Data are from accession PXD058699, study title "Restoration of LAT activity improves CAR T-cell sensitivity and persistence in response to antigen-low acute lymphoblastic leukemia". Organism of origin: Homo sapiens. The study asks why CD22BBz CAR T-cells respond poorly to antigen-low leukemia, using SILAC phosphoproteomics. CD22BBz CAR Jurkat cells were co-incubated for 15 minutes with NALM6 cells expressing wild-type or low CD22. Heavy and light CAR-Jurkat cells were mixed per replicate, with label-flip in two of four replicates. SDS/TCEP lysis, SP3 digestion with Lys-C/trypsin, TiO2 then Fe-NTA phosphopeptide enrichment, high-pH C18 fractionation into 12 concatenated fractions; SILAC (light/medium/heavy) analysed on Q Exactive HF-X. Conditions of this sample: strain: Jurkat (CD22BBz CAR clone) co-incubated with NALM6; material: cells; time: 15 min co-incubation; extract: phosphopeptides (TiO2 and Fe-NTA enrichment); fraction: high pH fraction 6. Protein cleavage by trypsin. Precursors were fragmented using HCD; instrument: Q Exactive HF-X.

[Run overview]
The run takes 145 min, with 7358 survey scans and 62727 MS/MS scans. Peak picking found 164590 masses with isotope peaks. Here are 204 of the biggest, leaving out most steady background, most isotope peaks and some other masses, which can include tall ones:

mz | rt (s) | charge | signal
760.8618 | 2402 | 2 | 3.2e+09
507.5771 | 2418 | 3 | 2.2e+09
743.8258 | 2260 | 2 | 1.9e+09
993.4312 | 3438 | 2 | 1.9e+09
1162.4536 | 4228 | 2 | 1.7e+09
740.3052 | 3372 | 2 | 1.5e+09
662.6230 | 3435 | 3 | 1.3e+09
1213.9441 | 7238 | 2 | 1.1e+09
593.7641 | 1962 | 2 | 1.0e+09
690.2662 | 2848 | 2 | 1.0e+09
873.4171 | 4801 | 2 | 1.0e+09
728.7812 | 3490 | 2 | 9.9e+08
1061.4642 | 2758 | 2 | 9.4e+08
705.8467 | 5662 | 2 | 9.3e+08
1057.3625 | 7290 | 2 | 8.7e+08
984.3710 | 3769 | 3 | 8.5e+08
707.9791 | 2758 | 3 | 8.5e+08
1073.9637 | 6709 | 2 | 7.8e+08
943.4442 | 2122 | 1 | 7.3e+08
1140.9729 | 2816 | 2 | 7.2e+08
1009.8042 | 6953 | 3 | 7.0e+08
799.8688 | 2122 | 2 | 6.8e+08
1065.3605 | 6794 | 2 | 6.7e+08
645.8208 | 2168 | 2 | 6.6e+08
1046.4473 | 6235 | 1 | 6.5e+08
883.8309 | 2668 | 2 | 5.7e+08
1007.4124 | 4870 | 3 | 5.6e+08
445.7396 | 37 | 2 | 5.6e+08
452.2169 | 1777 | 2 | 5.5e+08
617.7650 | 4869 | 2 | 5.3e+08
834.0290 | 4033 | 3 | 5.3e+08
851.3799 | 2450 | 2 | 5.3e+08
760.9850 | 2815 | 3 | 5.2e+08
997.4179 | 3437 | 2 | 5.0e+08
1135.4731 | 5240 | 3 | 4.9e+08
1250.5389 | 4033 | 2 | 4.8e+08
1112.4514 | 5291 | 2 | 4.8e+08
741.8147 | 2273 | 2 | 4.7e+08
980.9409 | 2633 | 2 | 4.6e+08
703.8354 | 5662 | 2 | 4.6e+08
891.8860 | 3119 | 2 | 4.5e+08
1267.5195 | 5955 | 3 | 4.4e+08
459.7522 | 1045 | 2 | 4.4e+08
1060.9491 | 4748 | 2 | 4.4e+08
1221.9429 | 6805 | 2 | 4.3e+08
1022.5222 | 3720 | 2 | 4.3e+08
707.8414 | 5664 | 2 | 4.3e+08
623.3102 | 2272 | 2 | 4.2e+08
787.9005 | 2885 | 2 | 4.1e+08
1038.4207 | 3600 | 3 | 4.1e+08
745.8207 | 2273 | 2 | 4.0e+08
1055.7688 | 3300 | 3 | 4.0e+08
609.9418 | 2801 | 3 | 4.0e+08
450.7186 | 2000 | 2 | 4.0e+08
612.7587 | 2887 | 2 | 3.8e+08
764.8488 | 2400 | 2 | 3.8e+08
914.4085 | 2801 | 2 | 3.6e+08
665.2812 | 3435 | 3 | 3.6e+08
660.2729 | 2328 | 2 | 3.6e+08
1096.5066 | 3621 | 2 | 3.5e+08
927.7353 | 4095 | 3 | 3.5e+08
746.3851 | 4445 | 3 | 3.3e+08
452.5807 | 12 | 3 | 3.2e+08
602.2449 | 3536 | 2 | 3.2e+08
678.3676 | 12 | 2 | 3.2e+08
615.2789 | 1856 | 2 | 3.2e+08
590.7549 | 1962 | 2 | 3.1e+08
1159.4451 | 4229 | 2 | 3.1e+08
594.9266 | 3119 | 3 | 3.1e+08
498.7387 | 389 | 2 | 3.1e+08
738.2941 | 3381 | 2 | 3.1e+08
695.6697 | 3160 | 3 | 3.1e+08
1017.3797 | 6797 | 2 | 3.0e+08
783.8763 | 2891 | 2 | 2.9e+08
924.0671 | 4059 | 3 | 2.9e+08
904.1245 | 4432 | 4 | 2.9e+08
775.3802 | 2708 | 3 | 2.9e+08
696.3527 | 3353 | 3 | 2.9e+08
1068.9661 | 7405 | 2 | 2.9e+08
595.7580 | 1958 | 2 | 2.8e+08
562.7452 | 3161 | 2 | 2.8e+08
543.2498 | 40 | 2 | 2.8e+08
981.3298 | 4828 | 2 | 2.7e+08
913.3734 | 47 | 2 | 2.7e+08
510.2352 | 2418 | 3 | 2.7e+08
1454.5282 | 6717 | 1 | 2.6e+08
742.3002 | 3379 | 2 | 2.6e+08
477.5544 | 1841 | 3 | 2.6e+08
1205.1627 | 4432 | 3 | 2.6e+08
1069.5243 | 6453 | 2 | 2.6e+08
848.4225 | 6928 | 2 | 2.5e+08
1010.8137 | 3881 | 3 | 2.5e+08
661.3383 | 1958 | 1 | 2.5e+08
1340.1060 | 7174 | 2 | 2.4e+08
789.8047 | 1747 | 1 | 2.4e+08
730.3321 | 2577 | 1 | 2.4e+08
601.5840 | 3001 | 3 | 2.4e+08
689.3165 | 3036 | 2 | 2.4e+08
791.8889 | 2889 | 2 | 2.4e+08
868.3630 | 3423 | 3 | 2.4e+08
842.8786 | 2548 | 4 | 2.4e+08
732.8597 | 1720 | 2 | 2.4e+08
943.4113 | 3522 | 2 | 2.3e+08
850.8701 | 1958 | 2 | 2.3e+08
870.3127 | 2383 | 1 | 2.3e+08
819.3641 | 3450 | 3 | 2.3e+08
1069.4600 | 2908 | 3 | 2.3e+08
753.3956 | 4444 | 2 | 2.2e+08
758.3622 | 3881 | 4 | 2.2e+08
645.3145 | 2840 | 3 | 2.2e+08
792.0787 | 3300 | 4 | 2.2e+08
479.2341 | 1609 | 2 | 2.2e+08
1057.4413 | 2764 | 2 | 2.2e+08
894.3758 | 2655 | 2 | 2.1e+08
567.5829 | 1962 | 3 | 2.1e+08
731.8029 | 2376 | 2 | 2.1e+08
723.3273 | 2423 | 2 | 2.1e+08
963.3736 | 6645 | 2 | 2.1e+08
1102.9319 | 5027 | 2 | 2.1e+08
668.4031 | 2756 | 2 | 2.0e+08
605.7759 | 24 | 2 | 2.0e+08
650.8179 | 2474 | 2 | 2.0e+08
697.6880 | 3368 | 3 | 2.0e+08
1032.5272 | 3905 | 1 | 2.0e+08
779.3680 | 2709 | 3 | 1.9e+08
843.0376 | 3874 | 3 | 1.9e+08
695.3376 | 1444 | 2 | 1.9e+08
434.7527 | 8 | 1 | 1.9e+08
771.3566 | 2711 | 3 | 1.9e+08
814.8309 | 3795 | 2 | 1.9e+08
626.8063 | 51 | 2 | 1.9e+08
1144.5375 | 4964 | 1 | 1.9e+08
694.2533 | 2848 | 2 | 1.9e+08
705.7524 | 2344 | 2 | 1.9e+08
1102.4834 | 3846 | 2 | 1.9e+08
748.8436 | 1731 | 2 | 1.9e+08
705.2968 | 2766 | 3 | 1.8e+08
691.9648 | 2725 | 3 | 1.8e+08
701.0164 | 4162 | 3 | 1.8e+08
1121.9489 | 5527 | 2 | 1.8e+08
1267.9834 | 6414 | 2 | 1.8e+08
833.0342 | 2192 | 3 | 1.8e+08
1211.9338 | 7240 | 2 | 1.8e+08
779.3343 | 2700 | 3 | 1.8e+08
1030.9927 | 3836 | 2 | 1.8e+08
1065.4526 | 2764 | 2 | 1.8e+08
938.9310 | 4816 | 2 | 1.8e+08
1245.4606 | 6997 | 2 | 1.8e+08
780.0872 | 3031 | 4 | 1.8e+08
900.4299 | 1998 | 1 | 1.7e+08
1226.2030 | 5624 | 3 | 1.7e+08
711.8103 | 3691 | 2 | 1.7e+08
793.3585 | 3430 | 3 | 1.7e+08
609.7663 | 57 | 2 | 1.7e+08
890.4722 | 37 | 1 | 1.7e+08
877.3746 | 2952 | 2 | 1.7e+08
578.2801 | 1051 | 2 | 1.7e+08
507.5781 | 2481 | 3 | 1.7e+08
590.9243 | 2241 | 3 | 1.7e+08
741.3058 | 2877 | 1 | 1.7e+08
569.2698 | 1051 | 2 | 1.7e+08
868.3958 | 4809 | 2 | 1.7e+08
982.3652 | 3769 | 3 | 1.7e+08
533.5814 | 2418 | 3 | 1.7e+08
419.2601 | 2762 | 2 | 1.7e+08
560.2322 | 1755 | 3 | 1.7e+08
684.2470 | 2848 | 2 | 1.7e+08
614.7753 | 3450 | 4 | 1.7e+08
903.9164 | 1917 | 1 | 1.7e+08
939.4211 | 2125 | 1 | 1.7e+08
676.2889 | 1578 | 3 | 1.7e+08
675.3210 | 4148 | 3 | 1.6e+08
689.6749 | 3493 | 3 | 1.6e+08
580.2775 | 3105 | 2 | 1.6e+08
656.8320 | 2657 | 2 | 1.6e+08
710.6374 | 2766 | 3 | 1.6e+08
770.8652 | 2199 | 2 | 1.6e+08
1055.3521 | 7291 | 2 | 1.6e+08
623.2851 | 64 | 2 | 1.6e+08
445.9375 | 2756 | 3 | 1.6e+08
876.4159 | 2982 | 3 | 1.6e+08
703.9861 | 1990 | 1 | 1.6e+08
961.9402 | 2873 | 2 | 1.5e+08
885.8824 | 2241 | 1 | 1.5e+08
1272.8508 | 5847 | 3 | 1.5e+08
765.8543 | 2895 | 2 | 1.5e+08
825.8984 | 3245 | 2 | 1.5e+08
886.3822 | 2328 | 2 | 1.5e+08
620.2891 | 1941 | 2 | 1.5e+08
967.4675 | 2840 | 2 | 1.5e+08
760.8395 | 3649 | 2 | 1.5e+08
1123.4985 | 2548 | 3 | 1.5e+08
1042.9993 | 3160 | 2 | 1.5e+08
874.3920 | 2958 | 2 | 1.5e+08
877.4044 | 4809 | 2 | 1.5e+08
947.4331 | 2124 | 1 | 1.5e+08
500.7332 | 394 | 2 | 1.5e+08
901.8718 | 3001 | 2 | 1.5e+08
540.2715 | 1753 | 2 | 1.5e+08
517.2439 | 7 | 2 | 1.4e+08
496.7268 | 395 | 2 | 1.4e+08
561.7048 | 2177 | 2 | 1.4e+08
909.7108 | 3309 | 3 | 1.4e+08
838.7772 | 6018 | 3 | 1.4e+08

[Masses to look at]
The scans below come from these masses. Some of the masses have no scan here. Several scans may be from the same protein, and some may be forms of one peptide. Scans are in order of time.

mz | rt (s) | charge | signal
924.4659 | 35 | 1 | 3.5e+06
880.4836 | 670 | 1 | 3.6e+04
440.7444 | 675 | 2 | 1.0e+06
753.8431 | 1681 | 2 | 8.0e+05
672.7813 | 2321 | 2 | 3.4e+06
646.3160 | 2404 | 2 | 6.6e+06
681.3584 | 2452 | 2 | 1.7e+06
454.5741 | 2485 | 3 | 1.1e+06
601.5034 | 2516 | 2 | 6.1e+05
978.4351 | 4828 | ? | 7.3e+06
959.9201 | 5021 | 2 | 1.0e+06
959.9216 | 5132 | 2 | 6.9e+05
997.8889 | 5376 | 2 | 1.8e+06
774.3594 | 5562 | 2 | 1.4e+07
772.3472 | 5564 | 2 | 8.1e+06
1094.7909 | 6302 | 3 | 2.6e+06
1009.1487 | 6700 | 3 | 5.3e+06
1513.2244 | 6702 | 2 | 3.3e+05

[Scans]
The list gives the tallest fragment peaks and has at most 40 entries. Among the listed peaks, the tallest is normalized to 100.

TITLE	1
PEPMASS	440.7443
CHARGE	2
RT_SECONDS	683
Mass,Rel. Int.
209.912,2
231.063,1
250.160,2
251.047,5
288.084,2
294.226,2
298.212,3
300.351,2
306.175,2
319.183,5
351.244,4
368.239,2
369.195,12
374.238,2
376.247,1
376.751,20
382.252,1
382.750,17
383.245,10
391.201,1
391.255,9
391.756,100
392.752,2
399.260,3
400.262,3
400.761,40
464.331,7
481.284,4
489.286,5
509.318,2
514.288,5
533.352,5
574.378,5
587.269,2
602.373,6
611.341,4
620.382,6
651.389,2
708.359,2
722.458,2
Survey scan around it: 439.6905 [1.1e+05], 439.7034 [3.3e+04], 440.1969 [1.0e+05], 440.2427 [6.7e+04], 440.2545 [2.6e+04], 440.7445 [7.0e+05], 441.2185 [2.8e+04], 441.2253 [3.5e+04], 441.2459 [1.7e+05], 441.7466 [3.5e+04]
Fragment ions: 250.160: b2+; 294.226: y2+; 319.183: b3-H3PO4+; 351.244: y3+; 391.756: parent-H3PO4++; 464.331: y4+; 489.286: b5-H3PO4+; 533.352: y5-H3PO4+; 587.269: b5+; 602.373: b6-H3PO4+; 620.382: y6-H3PO4+
ID: R(+6.02)SS(+79.97)IGLR(+6.02) (confident, 98%)
Protein: Cell division cycle-associated 7-like protein (CDCA7L, Q96GN5)

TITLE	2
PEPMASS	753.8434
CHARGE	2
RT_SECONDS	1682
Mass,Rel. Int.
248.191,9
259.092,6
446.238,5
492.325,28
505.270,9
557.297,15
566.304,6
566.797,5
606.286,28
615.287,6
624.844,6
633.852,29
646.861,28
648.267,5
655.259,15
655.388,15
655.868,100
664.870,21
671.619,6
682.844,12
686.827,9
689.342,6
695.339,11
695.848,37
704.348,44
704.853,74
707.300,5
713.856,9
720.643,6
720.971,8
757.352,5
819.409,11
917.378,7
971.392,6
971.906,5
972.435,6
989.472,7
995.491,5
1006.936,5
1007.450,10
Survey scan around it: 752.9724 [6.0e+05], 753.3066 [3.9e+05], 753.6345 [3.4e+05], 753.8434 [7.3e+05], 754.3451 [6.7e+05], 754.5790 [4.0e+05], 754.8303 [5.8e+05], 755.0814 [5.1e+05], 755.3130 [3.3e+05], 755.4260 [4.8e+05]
Fragment ions: 492.325: y4+; 655.259: b12-NH3++; 704.853: parent-H3PO4++; 917.378: b9-H3PO4+
ID: R(+6.02)S(+79.97)ATSTSAS(+79.97)PTLR(+6.02) (doubtful, 20%); alternatively R(+6.02)SATS(+79.97)TSAS(+79.97)PTLR(+6.02) (doubtful, 10%); alternatively R(+6.02)SATSTS(+79.97)AS(+79.97)PTLR(+6.02) (doubtful, 10%); alternatively R(+6.02)SAT(+79.97)STSAS(+79.97)PTLR(+6.02) (doubtful, 5%)
The fragments leave the site open.
Protein: Auxilin (DNAJC6, O75061), if the peptide is right

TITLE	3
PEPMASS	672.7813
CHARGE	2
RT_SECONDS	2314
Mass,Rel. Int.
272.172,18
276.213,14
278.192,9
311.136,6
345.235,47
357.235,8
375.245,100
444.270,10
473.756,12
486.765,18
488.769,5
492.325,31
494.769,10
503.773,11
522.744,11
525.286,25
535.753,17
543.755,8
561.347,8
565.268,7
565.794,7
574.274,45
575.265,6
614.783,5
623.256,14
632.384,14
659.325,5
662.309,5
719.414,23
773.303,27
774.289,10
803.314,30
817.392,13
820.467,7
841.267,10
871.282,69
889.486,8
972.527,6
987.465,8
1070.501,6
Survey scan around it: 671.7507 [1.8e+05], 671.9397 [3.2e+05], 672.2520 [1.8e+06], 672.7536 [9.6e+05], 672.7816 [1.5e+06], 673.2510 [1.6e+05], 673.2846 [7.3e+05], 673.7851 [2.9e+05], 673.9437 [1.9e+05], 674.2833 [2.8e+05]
Fragment ions: 276.213: y2-H2O+; 492.325: y4+; 561.347: y5-H3PO4+; 632.384: y6-H3PO4+; 659.325: y5+; 719.414: y7-H3PO4+; 817.392: y7+; 820.467: y8-H3PO4+; 987.465: y9-H3PO4+
ID: SATS(+79.97)TSAS(+79.97)PTLR(+6.02) (tentative, 60%); alternatively S(+79.97)ATSTSAS(+79.97)PTLR(+6.02) (doubtful, 15%); alternatively SAT(+79.97)STSAS(+79.97)PTLR(+6.02) (doubtful, 15%)
The fragments leave the site open.
Protein: Auxilin (DNAJC6, O75061)

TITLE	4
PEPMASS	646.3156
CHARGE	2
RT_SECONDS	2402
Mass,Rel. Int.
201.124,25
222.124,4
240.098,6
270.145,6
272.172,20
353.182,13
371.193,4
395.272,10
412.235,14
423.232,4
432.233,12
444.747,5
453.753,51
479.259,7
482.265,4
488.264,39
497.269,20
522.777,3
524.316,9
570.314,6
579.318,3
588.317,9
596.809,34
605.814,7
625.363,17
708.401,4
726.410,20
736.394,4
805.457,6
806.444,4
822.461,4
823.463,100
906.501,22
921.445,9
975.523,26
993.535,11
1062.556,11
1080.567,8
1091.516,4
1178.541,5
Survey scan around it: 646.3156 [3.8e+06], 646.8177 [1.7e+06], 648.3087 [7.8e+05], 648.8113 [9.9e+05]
Fragment ions: 201.124: b2+; 270.145: b3-H2O+; 371.193: b4-H3PO4+; 395.272: y3+; 412.235: y7++; 453.753: y8-H3PO4++; 497.269: y9-H3PO4++; 524.316: y4+; 625.363: y5+; 708.401: y6-H2O+; 726.410: y6+; 805.457: y7-H2O+; 806.444: y7-NH3+; 823.463: y7+; 906.501: y8-H3PO4+; 993.535: y9-H3PO4+; 1080.567: y10-H3PO4+; 1091.516: y9+; 1178.541: y10+
ID: ISST(+79.97)PTTETIR(+6.02) (confident, 98%)
Protein: ATPase family AAA domain-containing protein 5 (ATAD5, Q96QE3)

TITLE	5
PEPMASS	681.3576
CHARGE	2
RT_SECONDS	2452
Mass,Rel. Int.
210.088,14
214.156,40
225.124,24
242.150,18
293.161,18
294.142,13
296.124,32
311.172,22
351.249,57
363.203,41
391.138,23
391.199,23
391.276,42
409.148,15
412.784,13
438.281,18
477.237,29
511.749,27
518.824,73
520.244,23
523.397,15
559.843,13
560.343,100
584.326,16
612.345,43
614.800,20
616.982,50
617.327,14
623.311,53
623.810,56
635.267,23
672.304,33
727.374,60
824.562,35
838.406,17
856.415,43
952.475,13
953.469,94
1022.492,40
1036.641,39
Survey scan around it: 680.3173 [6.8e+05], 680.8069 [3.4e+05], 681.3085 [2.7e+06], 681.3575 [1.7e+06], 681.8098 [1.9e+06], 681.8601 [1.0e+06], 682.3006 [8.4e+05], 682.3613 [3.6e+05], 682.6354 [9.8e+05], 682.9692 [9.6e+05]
Fragment ions: 391.276: y3+; 412.784: y7++; 518.824: y9++; 523.397: y4+; 560.343: y10-H3PO4++; 824.562: y7+; 1036.641: y9+
ID: GST(+79.97)PDSTLK(+4.03)PLR(+6.02) (leaning, 65%)
Protein: Zinc finger protein 423 (ZNF423, Q2M1K9), if the peptide is right

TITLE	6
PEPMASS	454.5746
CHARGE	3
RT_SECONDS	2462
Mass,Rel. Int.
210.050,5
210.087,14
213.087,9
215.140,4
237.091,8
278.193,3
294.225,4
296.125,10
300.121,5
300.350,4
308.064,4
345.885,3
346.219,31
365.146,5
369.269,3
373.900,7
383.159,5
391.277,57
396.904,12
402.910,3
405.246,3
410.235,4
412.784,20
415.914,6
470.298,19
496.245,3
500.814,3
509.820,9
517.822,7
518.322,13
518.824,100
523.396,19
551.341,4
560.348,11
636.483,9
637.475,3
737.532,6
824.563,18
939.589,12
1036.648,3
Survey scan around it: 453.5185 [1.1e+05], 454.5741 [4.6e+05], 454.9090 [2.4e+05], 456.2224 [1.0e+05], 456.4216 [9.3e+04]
Fragment ions: 213.087: PD internal; 215.140: TL internal; 294.225: y2+; 300.121: PDS internal; 308.064: b3-H2O+; 346.219: y9+++; 369.269: y6++; 391.277: y3+; 412.784: y7++; 470.298: y8++; 509.820: y9-H2O++; 518.824: y9++; 523.396: y4+; 560.348: y10-H3PO4++; 636.483: y5+; 737.532: y6+; 824.563: y7+; 939.589: y8+; 1036.648: y9+
ID: GST(+79.97)PDSTLK(+4.03)PLR(+6.02) (fairly confident, 85%); alternatively GS(+79.97)TPDSTLK(+4.03)PLR(+6.02) (doubtful, 10%)
The fragments leave the site open.
Protein: Zinc finger protein 423 (ZNF423, Q2M1K9)

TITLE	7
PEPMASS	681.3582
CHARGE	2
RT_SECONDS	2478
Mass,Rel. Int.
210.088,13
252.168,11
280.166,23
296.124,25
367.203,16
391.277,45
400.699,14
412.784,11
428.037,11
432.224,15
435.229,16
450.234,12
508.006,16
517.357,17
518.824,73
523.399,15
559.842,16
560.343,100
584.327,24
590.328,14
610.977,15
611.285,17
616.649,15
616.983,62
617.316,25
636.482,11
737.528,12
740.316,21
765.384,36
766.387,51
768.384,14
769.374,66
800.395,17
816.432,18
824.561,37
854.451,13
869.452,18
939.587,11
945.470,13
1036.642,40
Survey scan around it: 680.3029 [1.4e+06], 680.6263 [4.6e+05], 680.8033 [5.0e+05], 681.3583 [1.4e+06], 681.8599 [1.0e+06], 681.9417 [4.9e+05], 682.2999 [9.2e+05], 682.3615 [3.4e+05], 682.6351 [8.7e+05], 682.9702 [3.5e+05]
Same neutral mass as scan 6, at another charge and at about the same time. The peaks in common include that scan's y4+, y5+, y6+, y7+, y7++, y8+, y9+ and y9++.
Fragment ions: 391.277: y3+; 412.784: y7++; 518.824: y9++; 523.399: y4+; 560.343: y10-H3PO4++; 636.482: y5+; 737.528: y6+; 824.561: y7+; 939.587: y8+; 1036.642: y9+
ID: GST(+79.97)PDSTLK(+4.03)PLR(+6.02) (confident, 98%)
Protein: Zinc finger protein 423 (ZNF423, Q2M1K9)

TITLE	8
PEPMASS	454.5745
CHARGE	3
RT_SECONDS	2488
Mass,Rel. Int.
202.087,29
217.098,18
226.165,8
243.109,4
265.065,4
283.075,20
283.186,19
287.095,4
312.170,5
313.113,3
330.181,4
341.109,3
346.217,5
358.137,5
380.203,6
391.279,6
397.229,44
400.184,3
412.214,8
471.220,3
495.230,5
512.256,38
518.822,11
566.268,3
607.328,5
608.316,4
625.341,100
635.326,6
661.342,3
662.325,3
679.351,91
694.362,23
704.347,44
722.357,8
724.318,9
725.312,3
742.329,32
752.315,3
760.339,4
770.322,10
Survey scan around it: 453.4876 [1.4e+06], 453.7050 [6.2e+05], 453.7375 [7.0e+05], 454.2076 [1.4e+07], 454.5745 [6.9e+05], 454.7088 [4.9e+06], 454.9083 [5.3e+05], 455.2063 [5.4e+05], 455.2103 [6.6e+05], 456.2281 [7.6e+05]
Fragment ions: nothing assigned
ID: unknown

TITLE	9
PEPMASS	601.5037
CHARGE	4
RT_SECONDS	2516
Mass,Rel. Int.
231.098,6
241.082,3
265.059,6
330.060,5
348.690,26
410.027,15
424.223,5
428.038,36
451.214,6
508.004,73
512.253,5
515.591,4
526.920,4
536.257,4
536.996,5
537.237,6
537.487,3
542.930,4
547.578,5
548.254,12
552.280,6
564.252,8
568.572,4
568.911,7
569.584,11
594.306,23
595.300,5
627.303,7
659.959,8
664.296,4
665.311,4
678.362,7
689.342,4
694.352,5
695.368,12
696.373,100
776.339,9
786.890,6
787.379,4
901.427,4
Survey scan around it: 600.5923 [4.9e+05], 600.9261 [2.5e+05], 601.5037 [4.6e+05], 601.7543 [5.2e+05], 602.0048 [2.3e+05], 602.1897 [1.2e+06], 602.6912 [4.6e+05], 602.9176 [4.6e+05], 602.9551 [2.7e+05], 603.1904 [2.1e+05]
Fragment ions: 231.098: a2+; 241.082: b2-H2O+; 424.223: y4+; 451.214: y8++; 552.280: y5+; 689.342: y6+; 901.427: y8+
ID: EEPS(+79.97)PLNLSHHT(+79.97)PDHQGEGR(+6.02) (tentative, 40%); alternatively EEPS(+79.97)PLNLS(+79.97)HHTPDHQGEGR(+6.02) (doubtful, 15%); alternatively EEPSPLNLS(+79.97)HHT(+79.97)PDHQGEGR(+6.02) (doubtful, 5%)
The fragments leave the site open.
Protein: Ataxin-1-like (ATXN1L, P0C7T5), if the peptide is right

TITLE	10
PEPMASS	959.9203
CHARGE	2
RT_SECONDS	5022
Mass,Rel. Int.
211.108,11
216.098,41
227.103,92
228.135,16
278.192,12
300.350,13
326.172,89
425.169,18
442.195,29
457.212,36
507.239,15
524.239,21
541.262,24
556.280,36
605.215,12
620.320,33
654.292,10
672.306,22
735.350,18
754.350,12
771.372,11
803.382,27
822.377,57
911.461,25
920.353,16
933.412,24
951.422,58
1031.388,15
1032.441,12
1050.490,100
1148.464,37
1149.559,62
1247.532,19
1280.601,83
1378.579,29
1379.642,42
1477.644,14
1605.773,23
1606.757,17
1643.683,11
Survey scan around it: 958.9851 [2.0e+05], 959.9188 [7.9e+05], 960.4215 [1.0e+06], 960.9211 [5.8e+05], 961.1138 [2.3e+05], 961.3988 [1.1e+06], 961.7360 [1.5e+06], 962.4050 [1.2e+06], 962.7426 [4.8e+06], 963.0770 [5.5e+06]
Fragment ions: 216.098: b2+; 227.103: PE internal; 326.172: PEV internal; 425.169: b4-NH3+; 442.195: b4+; 457.212: PEVM internal; 507.239: y5-H3PO4+; 524.239: b5-NH3+; 541.262: b5+; 556.280: PEVMV internal; 605.215: y5+; 620.320: y6-H3PO4+; 654.292: b6-H2O+; 672.306: b6+; 735.350: y7-H3PO4+; 754.350: b7-NH3+; 771.372: b7+; 803.382: y15-H3PO4++; 822.377: y8-H3PO4+; 920.353: y8+; 1031.388: y9-H2O+; 1050.490: y10-H3PO4+; 1148.464: y10+; 1149.559: y11-H3PO4+; 1247.532: y11+; 1280.601: y12-H3PO4+; 1378.579: y12+; 1477.644: y13+; 1605.773: y15-H3PO4+
ID: TNPEVMVVESDLS(+79.97)DDGK(+4.03) (confident, 99%)
Protein: Cell division cycle-associated 7-like protein (CDCA7L, Q96GN5)

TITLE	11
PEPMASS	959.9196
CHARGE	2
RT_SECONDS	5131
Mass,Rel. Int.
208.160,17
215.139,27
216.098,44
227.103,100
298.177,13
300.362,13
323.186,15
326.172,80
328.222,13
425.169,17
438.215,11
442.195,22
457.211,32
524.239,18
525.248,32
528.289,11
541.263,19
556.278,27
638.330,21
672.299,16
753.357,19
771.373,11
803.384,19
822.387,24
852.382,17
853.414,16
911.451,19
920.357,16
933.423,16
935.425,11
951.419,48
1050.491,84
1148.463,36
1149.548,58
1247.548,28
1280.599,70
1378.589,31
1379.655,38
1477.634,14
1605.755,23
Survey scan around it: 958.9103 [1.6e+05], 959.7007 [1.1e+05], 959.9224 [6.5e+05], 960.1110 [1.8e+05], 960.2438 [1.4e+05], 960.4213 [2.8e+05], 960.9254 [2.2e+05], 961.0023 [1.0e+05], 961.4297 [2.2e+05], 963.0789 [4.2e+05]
Same precursor as scan 10, but 2 min later. A modification may sit on another residue here, which would move the fragments between the two sites. Recurring here: that scan's b5+, b6+, b7+, y8+, y10+, y11+, y12+ and y13+.
Fragment ions: 208.160: y2+; 216.098: b2+; 227.103: PE internal; 323.186: y3+; 326.172: PEV internal; 425.169: b4-NH3+; 438.215: y4+; 442.195: b4+; 457.211: PEVM internal; 524.239: b5-NH3+; 525.248: y5+; 541.263: b5+; 556.278: PEVMV internal; 638.330: y6+; 672.299: b6+; 753.357: y7+; 771.373: b7+; 803.384: y15-H3PO4++; 822.387: y8-H3PO4+; 852.382: y15++; 853.414: b8-NH3+; 920.357: y8+; 951.419: parent-NH3++; 1050.491: y10-H3PO4+; 1148.463: y10+; 1149.548: y11-H3PO4+; 1247.548: y11+; 1280.599: y12-H3PO4+; 1378.589: y12+; 1379.655: y13-H3PO4+; 1477.634: y13+; 1605.755: y15-H3PO4+
ID: TNPEVMVVES(+79.97)DLSDDGK(+4.03) (confident, 99%)
Protein: Cell division cycle-associated 7-like protein (CDCA7L, Q96GN5)

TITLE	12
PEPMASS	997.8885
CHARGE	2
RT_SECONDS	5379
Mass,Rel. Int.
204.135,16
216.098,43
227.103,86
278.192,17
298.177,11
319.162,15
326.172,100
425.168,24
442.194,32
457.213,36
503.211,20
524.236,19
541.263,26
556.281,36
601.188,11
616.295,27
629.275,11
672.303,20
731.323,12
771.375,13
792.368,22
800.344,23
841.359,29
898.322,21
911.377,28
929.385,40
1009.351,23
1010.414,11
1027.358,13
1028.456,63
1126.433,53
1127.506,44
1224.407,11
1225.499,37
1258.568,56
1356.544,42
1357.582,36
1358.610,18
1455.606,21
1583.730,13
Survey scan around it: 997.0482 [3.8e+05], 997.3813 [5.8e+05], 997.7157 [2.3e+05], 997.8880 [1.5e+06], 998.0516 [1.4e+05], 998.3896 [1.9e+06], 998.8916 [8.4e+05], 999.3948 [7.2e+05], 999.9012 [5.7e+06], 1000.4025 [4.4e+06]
Compared with scan 10, this peptide measures about 75.94 Da heavier. Shared peaks include that scan's b2+, b4+, b5+, b6+ and b7+. Moved by the same mass: scan 10's y10+ to 1224.407.
Fragment ions: 204.135: y2+; 216.098: b2+; 227.103: PE internal; 319.162: y3+; 326.172: PEV internal; 425.168: b4-NH3+; 442.194: b4+; 457.213: PEVM internal; 503.211: y5-H3PO4+; 524.236: b5-NH3+; 541.263: b5+; 556.281: PEVMV internal; 601.188: y5+; 616.295: y6-H3PO4+; 672.303: b6+; 731.323: y7-H3PO4+; 771.375: b7+; 841.359: y15-H3PO4++; 898.322: y8-H3PO4+; 1027.358: y9-H3PO4+; 1126.433: y10-H3PO4+; 1224.407: y10+; 1225.499: y11-H3PO4+; 1356.544: y12-H3PO4+; 1455.606: y13-H3PO4+
ID: TNPEVMVVES(+79.97)DLS(+79.97)DDGK (confident, 99%)
Protein: Cell division cycle-associated 7-like protein (CDCA7L, Q96GN5)

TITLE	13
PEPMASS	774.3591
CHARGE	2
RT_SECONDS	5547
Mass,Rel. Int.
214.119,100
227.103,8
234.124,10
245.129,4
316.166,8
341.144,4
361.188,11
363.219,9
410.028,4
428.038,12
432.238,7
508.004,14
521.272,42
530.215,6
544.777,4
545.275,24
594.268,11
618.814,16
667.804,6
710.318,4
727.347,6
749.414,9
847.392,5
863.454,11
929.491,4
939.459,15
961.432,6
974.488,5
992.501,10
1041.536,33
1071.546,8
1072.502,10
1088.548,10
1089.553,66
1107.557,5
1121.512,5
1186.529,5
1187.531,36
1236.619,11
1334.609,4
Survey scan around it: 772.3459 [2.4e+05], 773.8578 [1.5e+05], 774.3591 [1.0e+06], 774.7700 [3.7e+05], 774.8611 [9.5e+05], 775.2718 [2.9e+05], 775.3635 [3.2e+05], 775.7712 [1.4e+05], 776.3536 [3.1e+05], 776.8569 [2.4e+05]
Fragment ions: 214.119: b2+; 227.103: PE internal; 245.129: FP internal; 341.144: PEN internal; 361.188: b3+; 363.219: y3+; 432.238: y4-H3PO4+; 530.215: y4+; 594.268: y10++; 618.814: y11-H3PO4++; 667.804: y11++; 749.414: y7-H3PO4+; 847.392: y7+; 863.454: y8-H3PO4+; 961.432: y8+; 992.501: y9-H3PO4+; 1089.553: y10-H3PO4+; 1187.531: y10+; 1236.619: y11-H3PO4+; 1334.609: y11+
ID: VNFPENGFLS(+79.97)PDK(+4.03) (confident, 99%)
Protein: DnaJ homolog subfamily A member 1 (DNAJA1, P31689)

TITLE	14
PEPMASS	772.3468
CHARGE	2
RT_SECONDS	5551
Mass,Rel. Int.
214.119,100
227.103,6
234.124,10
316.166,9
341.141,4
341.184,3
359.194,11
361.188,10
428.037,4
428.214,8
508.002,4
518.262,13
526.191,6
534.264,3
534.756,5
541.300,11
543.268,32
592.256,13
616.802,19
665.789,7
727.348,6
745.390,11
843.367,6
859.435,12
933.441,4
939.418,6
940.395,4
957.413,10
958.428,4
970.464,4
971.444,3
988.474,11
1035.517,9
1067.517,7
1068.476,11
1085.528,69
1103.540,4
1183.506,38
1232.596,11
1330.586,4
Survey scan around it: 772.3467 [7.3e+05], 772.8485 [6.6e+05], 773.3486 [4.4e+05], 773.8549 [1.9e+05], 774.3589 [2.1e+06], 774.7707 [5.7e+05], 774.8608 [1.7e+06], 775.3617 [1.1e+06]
Relative to scan 13, the neutral mass is about 4.02 Da lighter. The peaks in common include that scan's b2+ and b3+. Shifted by that mass: that scan's y3+ to 359.194, y4+ to 526.191, y7+ to 843.367, y8+ to 957.413, y10+ to 1183.506.
Fragment ions: 214.119: b2+; 227.103: PE internal; 341.184: y3-H2O+; 359.194: y3+; 361.188: b3+; 428.214: y4-H3PO4+; 526.191: y4+; 541.300: y5-H3PO4+; 543.268: y10-H3PO4++; 592.256: y10++; 616.802: y11-H3PO4++; 665.789: y11++; 745.390: y7-H3PO4+; 843.367: y7+; 859.435: y8-H3PO4+; 957.413: y8+; 988.474: y9-H3PO4+; 1085.528: y10-H3PO4+; 1183.506: y10+; 1232.596: y11-H3PO4+; 1330.586: y11+
ID: VNFPENGFLS(+79.97)PDK (confident, 99%)
Protein: DnaJ homolog subfamily A member 1 (DNAJA1, P31689)

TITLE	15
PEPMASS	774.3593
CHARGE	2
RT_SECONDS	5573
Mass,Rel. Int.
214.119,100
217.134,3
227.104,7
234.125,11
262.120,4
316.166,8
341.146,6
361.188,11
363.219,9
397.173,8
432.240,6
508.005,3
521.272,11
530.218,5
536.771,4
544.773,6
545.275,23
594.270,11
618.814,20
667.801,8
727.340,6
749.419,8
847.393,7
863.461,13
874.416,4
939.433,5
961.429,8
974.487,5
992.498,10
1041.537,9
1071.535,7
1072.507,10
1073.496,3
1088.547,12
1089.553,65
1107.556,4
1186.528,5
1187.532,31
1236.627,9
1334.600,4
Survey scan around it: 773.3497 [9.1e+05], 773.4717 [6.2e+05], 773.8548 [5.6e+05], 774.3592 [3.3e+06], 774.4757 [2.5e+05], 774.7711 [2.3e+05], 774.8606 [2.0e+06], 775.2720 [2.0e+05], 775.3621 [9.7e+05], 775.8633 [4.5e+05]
Same precursor as scan 13 and at about the same time. The peaks in common include that scan's y3+, y4+, y7+, y8+, y10+, y10++, y11+ and y11++.
Fragment ions: 214.119: b2+; 227.104: PE internal; 234.125: NF-CO internal; 262.120: NF internal; 341.146: PEN internal; 361.188: b3+; 363.219: y3+; 432.240: y4-H3PO4+; 530.218: y4+; 594.270: y10++; 618.814: y11-H3PO4++; 667.801: y11++; 749.419: y7-H3PO4+; 847.393: y7+; 863.461: y8-H3PO4+; 961.429: y8+; 992.498: y9-H3PO4+; 1089.553: y10-H3PO4+; 1187.532: y10+; 1236.627: y11-H3PO4+; 1334.600: y11+
ID: VNFPENGFLS(+79.97)PDK(+4.03) (confident, 99%)
Protein: DnaJ homolog subfamily A member 1 (DNAJA1, P31689)

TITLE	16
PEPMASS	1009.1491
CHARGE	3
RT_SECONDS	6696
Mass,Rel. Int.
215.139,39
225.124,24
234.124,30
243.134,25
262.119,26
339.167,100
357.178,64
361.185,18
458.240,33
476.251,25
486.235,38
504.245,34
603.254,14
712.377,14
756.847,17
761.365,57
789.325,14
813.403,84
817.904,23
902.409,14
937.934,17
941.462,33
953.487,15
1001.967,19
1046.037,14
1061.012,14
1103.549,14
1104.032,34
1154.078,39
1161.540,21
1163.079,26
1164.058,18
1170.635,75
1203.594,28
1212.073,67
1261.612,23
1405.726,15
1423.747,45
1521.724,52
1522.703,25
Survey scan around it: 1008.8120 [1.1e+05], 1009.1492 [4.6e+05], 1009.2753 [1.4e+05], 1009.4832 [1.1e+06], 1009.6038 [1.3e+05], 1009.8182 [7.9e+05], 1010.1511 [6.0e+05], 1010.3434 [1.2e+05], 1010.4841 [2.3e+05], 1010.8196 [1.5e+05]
Fragment ions: 215.139: a2+; 225.124: b2-H2O+; 234.124: NF-CO internal; 243.134: b2+; 262.119: NF internal; 339.167: b3-H2O+; 357.178: b3+; 361.185: NFV internal; 476.251: a4+; 486.235: b4-H2O+; 504.245: b4+; 712.377: y12-H3PO4++; 761.365: y12++; 813.403: y6+; 817.904: y13++; 937.934: y15-NH3++; 941.462: y7+; 1001.967: y16-H2O++; 1104.032: y18++; 1161.540: y19++; 1170.635: y9+; 1261.612: y21++; 1423.747: y12-H3PO4+; 1521.724: y12+
ID: ELNFVTDSVEQELPSS(+79.97)PK(+4.03)QPIC(+57.02)FDR(+6.02) (leaning, 80%); alternatively ELNFVTDSVEQELPS(+79.97)SPK(+4.03)QPIC(+57.02)FDR(+6.02) (doubtful, 10%)
The fragments leave the site open.
Protein: Centrosomal protein of 76 kDa (CEP76, Q8TAP6)

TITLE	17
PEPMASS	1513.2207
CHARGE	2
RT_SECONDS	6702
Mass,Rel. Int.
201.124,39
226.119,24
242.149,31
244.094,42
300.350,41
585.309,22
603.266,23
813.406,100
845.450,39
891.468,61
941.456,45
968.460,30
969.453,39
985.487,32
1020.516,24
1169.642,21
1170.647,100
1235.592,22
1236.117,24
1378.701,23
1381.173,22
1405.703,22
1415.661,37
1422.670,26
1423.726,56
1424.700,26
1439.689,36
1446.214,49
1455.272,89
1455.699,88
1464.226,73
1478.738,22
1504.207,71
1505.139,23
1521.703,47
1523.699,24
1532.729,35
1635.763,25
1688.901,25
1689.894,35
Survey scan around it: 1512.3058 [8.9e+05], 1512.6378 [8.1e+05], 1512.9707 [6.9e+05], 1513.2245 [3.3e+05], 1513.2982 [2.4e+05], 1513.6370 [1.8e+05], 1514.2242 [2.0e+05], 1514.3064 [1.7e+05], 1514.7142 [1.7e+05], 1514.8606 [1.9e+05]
Fragment ions: 585.309: b5-H2O+; 603.266: y4+; 813.406: y6+; 941.456: y7+; 1170.647: y9+; 1423.726: y12-H3PO4+; 1439.689: y24-H2O++; 1464.226: parent-H3PO4++; 1504.207: parent-H2O++; 1521.703: y12+
ID: ELNFVTDSVEQELPSS(+79.97)PK(+4.03)QPIC(+57.02)FDR(+6.02) (tentative, 55%)
Protein: Centrosomal protein of 76 kDa (CEP76, Q8TAP6), if the peptide is right

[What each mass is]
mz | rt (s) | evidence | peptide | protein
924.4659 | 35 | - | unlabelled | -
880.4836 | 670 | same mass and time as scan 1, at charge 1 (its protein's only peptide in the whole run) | R(+6.02)SS(+79.97)IGLR(+6.02) | CDCA7L (rests on one peptide)
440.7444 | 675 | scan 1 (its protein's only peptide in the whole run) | R(+6.02)SS(+79.97)IGLR(+6.02) | CDCA7L (rests on one peptide)
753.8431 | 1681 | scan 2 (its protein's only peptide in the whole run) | R(+6.02)S(+79.97)ATSTSAS(+79.97)PTLR(+6.02) (only a guess) | DNAJC6, if the peptide is right (rests on one peptide)
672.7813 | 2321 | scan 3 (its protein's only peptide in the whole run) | SATS(+79.97)TSAS(+79.97)PTLR(+6.02) (site uncertain) | DNAJC6 (rests on one peptide)
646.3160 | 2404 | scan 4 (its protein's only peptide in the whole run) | ISST(+79.97)PTTETIR(+6.02) | ATAD5 (rests on one peptide)
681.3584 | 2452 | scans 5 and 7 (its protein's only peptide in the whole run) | GST(+79.97)PDSTLK(+4.03)PLR(+6.02) | ZNF423 (rests on one peptide)
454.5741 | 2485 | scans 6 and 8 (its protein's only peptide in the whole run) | GST(+79.97)PDSTLK(+4.03)PLR(+6.02) (site uncertain) | ZNF423 (rests on one peptide)
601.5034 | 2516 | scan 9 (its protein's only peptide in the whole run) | EEPS(+79.97)PLNLSHHT(+79.97)PDHQGEGR(+6.02) (only a guess) | ATXN1L, if the peptide is right (rests on one peptide)
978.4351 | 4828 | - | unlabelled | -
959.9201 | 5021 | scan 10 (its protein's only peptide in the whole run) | TNPEVMVVESDLS(+79.97)DDGK(+4.03) | CDCA7L (rests on one peptide)
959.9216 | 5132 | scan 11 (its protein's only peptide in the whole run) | TNPEVMVVES(+79.97)DLSDDGK(+4.03) | CDCA7L (rests on one peptide)
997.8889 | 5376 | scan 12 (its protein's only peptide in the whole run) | TNPEVMVVES(+79.97)DLS(+79.97)DDGK | CDCA7L (rests on one peptide)
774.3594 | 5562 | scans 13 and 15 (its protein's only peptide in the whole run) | VNFPENGFLS(+79.97)PDK(+4.03) | DNAJA1 (rests on one peptide)
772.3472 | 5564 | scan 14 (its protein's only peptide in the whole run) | VNFPENGFLS(+79.97)PDK | DNAJA1 (rests on one peptide)
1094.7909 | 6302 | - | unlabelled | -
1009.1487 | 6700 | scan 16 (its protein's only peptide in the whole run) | ELNFVTDSVEQELPSS(+79.97)PK(+4.03)QPIC(+57.02)FDR(+6.02) (site uncertain) | CEP76 (rests on one peptide)
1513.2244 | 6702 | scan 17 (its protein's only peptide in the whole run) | ELNFVTDSVEQELPSS(+79.97)PK(+4.03)QPIC(+57.02)FDR(+6.02) (uncertain) | CEP76, if the peptide is right (rests on one peptide)

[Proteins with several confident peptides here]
- Scans 1, 10, 11 and 12: 2 peptides of Cell division cycle-associated 7-like protein (CDCA7L, Q96GN5). These scans cover residues 96-112 and 137-143 of its 454 residues.